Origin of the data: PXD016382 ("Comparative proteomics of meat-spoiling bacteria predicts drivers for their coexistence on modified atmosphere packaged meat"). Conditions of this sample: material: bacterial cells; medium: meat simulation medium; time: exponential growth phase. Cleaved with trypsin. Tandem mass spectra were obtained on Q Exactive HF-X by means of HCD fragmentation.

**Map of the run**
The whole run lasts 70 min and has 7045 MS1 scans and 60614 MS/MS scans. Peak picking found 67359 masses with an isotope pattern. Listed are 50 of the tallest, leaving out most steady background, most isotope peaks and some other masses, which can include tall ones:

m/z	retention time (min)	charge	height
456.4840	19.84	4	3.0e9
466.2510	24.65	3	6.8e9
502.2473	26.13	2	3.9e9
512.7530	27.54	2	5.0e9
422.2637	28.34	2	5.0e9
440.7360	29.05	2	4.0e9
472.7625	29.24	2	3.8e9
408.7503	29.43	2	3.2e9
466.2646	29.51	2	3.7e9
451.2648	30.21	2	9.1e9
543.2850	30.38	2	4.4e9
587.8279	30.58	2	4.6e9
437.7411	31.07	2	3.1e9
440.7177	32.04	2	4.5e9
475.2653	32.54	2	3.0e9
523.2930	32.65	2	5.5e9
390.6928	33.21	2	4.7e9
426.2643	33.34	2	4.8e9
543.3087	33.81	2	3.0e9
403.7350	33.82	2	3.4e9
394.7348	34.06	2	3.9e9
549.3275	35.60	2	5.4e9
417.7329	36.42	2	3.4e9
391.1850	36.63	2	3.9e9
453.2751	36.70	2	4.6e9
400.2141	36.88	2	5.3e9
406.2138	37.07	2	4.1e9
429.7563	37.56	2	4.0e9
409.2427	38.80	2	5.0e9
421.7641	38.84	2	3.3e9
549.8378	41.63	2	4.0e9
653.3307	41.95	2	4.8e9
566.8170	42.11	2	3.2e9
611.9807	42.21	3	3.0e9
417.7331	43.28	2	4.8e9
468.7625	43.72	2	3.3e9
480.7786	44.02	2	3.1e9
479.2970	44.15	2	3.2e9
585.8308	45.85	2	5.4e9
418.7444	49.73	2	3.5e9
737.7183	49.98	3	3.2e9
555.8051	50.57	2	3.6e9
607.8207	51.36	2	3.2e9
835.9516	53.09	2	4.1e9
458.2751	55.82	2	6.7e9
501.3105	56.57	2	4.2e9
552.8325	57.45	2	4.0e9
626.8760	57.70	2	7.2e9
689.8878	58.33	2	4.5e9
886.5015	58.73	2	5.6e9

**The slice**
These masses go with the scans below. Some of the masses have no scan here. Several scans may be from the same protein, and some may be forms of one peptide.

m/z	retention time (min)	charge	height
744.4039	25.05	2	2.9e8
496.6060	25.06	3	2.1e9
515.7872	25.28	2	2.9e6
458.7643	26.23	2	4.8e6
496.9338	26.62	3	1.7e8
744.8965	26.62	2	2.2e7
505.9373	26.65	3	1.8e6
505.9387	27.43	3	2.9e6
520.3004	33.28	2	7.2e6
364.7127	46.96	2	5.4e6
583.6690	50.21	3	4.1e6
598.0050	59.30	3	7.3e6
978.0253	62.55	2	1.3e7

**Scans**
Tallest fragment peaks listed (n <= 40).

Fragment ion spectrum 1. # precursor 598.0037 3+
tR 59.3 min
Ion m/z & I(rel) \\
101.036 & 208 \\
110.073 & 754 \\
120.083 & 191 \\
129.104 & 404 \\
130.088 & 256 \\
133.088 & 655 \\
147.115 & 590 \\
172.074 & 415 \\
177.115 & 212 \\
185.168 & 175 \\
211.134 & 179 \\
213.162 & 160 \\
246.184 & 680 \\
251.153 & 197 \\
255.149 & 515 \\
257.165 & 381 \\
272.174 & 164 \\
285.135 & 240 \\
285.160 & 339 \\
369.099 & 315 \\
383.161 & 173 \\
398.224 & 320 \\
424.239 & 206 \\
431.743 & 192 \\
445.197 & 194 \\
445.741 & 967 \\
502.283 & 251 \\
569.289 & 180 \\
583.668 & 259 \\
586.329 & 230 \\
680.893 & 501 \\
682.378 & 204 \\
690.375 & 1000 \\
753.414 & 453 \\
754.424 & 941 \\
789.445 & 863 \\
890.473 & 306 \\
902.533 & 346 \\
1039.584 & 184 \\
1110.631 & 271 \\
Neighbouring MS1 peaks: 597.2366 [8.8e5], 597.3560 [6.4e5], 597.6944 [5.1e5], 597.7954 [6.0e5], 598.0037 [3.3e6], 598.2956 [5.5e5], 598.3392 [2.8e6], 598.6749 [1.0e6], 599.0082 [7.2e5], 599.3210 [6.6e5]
Top hit: [+43.0058]-GAIFHIAHLVSVEEVK (85%); none of these (15%)
Fragment matches:
147.115: y1+
246.184: y2+
690.375: y6+
789.445: y7+
902.533: y8+
1039.584: y9+
1110.631: y10+
680.893: y12++
754.424: y13++
101.036: b1+
172.074: b2+
285.160: b3+
569.289: b5+
682.378: b6+
753.414: b7+
890.473: b8+
445.741: b8++
502.283: b9++
129.104: y1-H2O+
130.088: y1-NH3+
586.329: b11-H2O++
257.165: a3+
185.168: int LV-CO
213.162: int LV
251.153: int HI
398.224: int IFH
445.197: int SVEE
110.073: immonium H
120.083: immonium F

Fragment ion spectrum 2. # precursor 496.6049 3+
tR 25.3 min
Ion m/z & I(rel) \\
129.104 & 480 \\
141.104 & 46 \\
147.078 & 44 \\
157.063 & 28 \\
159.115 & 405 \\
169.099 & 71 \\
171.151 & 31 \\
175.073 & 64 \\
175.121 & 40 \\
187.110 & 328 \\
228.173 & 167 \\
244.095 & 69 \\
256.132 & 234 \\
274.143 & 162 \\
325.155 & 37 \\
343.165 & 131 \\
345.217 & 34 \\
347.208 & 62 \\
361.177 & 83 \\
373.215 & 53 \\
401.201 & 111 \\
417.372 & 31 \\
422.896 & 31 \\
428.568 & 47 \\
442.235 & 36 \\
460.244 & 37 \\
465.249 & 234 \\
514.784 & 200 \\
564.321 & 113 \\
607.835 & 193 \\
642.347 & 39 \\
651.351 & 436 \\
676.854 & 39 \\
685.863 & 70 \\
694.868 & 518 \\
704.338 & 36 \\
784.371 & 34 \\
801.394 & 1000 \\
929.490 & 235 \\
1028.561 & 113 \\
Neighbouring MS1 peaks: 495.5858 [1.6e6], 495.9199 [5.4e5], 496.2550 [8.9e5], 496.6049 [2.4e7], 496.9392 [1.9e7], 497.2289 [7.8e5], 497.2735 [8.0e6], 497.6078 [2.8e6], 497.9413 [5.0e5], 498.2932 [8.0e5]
Top hit: VSSSVVKPNNEATR (99%)
Fragment matches:
175.121: y1+
347.208: y3+
704.338: y6+
801.394: y7+
401.201: y7++
929.490: y8+
465.249: y8++
1028.561: y9+
514.784: y9++
564.321: y10++
607.835: y11++
651.351: y12++
694.868: y13++
187.110: b2+
274.143: b3+
361.177: b4+
460.244: b5+
784.371: y7-NH3+
642.347: y12-H2O++
685.863: y13-H2O++
169.099: b2-H2O+
256.132: b3-H2O+
343.165: b4-H2O+
442.235: b5-H2O+
159.115: a2+
147.078: int SS-CO
157.063: int SS-H2O
175.073: int SS
228.173: int VK
244.095: int NE
373.215: int SSVV

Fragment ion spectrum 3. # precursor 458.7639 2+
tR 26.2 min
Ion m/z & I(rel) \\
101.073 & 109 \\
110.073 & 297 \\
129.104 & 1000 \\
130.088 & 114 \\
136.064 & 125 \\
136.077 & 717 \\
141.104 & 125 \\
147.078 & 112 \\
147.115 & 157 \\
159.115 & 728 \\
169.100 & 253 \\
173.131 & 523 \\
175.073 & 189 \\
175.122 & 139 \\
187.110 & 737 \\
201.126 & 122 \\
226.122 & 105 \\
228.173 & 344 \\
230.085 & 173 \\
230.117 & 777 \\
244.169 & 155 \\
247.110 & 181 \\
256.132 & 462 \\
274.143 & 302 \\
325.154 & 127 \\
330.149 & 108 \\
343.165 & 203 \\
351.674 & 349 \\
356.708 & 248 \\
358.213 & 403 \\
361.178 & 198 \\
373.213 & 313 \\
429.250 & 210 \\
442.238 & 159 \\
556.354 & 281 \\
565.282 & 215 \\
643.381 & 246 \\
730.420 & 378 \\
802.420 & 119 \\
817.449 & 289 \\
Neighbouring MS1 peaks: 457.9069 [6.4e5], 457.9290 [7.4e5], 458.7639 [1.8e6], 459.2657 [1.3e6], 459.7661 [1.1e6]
Compared with scan 2, this peptide measures about 571.28 Da lighter. Recurring here: scan 2's b2+, b3+ and b4+. Shifted by that mass: scan 2's y7+ to 230.117 (y2+ here), y8+ to 358.213 (y3+ here).
Top hit: VSSSVVKPN (99%)
Fragment matches:
230.117: y2+
358.213: y3+
556.354: y5+
643.381: y6+
730.420: y7+
817.449: y8+
187.110: b2+
274.143: b3+
361.178: b4+
356.708: y7-H2O++
169.100: b2-H2O+
256.132: b3-H2O+
343.165: b4-H2O+
442.238: b5-H2O+
159.115: a2+
147.078: int SS-CO
175.073: int SS
228.173: int VK
373.213: int SSVV

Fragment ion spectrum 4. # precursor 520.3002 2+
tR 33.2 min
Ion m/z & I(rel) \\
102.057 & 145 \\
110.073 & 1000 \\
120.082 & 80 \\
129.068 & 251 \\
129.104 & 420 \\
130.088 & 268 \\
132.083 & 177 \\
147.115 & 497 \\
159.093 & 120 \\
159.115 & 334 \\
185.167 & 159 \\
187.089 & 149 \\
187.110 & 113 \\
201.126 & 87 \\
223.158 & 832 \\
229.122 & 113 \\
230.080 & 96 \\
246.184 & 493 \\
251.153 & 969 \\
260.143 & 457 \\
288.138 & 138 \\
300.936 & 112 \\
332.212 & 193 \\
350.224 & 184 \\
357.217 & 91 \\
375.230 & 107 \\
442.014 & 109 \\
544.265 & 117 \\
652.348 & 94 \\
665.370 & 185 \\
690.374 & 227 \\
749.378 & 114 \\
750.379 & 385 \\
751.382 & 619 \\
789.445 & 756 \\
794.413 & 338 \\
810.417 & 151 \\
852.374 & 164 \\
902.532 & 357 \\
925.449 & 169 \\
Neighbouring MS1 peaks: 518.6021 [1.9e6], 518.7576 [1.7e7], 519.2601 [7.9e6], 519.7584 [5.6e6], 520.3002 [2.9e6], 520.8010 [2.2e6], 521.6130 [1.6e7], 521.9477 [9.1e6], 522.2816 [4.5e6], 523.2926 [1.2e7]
Against scan 1, this peptide measures about 752.40 Da lighter. Recurring here: scan 1's y1+, y2+, y6+, y7+ and y8+.
Top hit: HLVSVEEVK (99%)
Fragment matches:
147.115: y1+
246.184: y2+
375.230: y3+
690.374: y6+
789.445: y7+
902.532: y8+
251.153: b2+
350.224: b3+
665.370: b6+
794.413: b7+
129.104: y1-H2O+
130.088: y1-NH3+
357.217: y3-H2O+
332.212: b3-H2O+
223.158: a2+
159.115: int VS-CO
187.110: int VS
201.126: int VE-CO
229.122: int VE
102.057: immonium E
110.073: immonium H

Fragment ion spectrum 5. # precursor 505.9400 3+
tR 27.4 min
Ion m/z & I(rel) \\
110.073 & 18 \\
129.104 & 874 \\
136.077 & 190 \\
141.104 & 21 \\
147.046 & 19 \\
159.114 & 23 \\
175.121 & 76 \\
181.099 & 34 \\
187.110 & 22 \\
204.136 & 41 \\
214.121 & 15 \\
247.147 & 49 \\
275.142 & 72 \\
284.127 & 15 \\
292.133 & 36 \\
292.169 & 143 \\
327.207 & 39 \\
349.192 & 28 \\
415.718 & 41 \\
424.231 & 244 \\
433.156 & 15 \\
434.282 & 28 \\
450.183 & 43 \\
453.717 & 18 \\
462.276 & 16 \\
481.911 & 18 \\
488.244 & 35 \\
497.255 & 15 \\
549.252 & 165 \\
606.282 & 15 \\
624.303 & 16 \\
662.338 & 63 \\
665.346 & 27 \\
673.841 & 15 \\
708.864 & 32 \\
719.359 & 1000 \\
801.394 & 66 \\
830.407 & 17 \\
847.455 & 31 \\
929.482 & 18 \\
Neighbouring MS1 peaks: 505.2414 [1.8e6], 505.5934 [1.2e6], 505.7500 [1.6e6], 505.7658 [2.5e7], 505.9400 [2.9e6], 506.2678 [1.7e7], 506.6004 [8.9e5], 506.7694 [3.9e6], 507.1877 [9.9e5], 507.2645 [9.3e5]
Top hit: VSS[+27.9949]SVVKPNNEATR (35%); none of these (65%)
Fragment matches:
175.121: y1+
801.394: y7+
929.482: y8+
665.346: y12++
708.864: y13++
187.110: b2+
488.244: b5+
284.127: b3-H2O+
662.338: b13-H2O++
159.114: a2+

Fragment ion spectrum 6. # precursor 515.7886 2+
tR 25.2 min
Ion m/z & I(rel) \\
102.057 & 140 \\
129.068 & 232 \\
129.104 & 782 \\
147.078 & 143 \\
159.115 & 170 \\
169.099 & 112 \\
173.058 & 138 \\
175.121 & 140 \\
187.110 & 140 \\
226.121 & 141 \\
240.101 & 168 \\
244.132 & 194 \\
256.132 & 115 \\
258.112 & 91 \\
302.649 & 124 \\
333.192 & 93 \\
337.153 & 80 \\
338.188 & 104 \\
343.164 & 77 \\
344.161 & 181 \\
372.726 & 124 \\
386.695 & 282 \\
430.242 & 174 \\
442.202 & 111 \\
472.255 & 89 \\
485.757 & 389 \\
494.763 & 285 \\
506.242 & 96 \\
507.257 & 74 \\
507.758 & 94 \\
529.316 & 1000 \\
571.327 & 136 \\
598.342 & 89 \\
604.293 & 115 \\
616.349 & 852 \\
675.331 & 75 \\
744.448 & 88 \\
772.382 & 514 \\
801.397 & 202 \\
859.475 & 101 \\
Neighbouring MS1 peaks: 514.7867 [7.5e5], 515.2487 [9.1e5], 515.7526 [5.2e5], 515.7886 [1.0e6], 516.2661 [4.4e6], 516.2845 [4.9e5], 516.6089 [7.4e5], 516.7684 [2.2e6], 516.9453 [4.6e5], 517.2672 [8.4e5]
Compared with scan 3, this peptide measures about 114.05 Da heavier. Shared peaks include scan 3's b2+. Moved by the same mass: scan 3's y2+ to 344.161 (y3+ here), y3+ to 472.255 (y4+ here).
Top hit: VSSSVVKPNN (80%); none of these (20%)
Fragment matches:
344.161: y3+
472.255: y4+
571.327: y5+
187.110: b2+
169.099: b2-H2O+
256.132: b3-H2O+
343.164: b4-H2O+
159.115: a2+
507.257: prec-NH3++
507.758: prec-NH3++ iso1

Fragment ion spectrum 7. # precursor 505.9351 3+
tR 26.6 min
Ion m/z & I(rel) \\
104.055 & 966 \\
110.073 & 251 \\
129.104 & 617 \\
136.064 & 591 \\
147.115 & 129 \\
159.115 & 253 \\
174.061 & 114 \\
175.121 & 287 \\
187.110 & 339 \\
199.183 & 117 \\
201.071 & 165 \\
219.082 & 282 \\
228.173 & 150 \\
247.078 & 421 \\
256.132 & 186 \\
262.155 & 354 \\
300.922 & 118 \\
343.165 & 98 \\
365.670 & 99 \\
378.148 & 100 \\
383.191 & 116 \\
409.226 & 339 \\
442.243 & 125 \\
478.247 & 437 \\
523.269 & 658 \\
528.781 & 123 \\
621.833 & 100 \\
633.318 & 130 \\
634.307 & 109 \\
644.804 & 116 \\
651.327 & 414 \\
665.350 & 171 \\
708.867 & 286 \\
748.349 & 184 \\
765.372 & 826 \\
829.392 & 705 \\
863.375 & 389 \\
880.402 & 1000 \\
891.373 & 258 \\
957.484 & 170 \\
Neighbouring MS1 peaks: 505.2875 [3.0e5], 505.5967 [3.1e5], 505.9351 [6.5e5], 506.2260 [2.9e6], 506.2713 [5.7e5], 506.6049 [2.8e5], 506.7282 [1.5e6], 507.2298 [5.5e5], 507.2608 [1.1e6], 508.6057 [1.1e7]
Compared with scan 2, the neutral mass is about 27.99 Da heavier. Recurring here: scan 2's b2+ and y1+. Moved by the same mass, divided by the ion's charge: scan 2's y7+ to 829.392, y8+ to 957.484, y9++ to 528.781, y11++ to 621.833, y12++ to 665.350.
Top hit: VSSSVVKPNNEAT[+27.9949]R (80%); none of these (20%)
Fragment matches:
175.121: y1+
829.392: y7+
957.484: y8+
528.781: y9++
621.833: y11++
665.350: y12++
708.867: y13++
187.110: b2+
256.132: b3-H2O+
343.165: b4-H2O+
159.115: a2+

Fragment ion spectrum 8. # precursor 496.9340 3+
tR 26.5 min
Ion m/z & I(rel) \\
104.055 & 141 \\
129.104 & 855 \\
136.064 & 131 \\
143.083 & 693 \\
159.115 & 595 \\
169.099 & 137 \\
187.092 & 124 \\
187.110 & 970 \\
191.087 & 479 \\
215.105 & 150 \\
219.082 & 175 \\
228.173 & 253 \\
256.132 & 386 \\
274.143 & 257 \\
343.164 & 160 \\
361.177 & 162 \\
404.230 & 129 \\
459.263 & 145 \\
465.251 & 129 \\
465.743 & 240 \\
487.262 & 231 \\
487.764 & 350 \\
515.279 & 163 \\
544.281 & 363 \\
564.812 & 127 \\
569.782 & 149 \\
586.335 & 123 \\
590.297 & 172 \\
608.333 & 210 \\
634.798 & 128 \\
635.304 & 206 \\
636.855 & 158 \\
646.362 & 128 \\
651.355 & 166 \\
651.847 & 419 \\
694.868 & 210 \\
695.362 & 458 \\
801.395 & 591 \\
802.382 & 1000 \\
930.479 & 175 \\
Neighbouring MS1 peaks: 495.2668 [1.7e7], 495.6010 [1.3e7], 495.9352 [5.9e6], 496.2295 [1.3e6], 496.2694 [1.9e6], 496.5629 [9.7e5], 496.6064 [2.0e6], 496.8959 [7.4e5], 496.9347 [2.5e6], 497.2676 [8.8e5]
Compared with scan 2, this peptide measures about 0.99 Da heavier. Shared peaks include that scan's b2+, b3+ and b4+. Moved by the same mass, divided by the ion's charge: that scan's y7+ to 802.382, y8+ to 930.479, y8++ to 465.743, y9++ to 515.279, y10++ to 564.812.
Top hit: VSSSVVKPN[+0.9840]NEATR (95%)
Fragment matches:
590.297: y5+
802.382: y7+
930.479: y8+
465.743: y8++
515.279: y9++
564.812: y10++
608.333: y11++
651.847: y12++
695.362: y13++
187.110: b2+
274.143: b3+
361.177: b4+
169.099: b2-H2O+
256.132: b3-H2O+
343.164: b4-H2O+
159.115: a2+
228.173: int VK

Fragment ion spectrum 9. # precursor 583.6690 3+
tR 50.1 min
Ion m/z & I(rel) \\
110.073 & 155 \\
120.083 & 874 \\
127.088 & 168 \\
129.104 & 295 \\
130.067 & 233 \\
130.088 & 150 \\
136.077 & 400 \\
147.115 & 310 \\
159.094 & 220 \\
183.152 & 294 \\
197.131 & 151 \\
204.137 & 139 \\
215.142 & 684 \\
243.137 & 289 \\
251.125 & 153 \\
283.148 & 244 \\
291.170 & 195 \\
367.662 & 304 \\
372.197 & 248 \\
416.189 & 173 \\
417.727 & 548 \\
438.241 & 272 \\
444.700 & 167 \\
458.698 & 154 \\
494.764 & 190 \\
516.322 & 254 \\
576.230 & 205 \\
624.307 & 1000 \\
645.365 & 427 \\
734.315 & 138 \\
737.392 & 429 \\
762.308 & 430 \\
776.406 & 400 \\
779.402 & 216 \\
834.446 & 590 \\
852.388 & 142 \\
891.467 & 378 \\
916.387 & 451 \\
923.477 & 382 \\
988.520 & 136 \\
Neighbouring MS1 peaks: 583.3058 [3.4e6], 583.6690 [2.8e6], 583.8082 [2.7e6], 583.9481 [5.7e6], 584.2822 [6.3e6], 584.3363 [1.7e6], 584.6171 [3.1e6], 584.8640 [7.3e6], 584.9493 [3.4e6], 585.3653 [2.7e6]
Top hit: GAIFHIAHLVSVEEVK (60%); none of these (40%)
Fragment matches:
147.115: y1+
129.104: y1-H2O+
130.088: y1-NH3+
110.073: immonium H
120.083: immonium F

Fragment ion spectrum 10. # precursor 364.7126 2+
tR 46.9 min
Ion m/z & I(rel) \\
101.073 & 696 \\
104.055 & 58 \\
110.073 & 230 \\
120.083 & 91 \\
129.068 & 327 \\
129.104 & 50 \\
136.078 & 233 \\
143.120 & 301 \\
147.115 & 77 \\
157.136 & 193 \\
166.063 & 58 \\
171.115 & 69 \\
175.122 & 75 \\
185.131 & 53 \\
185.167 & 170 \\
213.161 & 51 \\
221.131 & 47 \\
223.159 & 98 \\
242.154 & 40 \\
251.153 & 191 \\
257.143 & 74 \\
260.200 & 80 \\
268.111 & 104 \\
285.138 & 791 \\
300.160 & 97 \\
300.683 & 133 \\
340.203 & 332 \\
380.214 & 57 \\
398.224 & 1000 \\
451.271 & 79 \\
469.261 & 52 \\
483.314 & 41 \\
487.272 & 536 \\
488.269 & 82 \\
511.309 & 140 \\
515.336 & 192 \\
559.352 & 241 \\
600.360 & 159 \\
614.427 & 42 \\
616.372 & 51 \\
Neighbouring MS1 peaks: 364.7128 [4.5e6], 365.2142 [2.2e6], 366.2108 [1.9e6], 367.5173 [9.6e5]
Top hit: GAIFHIA (75%); none of these (25%)
Fragment matches:
340.203: y3+
487.272: y4+
600.360: y5+
300.683: y5++
129.068: b2+
242.154: b3+
185.131: y2-H2O+
469.261: y4-H2O+
101.073: a2+
398.224: int IFH
511.309: int IFHI
110.073: immonium H
120.083: immonium F

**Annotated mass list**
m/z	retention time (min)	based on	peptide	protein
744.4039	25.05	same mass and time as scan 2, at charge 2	VSSSVVKPNNEATR	rpmD
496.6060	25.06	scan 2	VSSSVVKPNNEATR	rpmD
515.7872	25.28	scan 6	VSSSVVKPNN (uncertain)	rpmD, if the peptide is right
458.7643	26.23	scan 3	VSSSVVKPN	rpmD
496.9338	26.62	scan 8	VSSSVVKPN[+0.9840]NEATR	rpmD
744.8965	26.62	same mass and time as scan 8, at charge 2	VSSSVVKPN[+0.9840]NEATR	rpmD
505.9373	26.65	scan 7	VSSSVVKPNNEAT[+27.9949]R (uncertain)	rpmD, if the peptide is right
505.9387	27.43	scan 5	VSS[+27.9949]SVVKPNNEATR (only a guess)	rpmD, if the peptide is right
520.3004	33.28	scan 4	HLVSVEEVK	rpmD
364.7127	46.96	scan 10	GAIFHIA (uncertain)	rpmD, if the peptide is right
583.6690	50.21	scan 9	GAIFHIAHLVSVEEVK (uncertain)	rpmD, if the peptide is right
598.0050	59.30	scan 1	[+43.0058]-GAIFHIAHLVSVEEVK	rpmD
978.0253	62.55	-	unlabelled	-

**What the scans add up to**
- Scans 1, 2, 3, 4 and 8: 4 peptides of Large ribosomal subunit protein uL30 (rpmD, A0A9Q3SWY2). These scans cover residues 31-60 of its 60 residues. Scans 5, 6, 7, 9 and 10 may belong here too.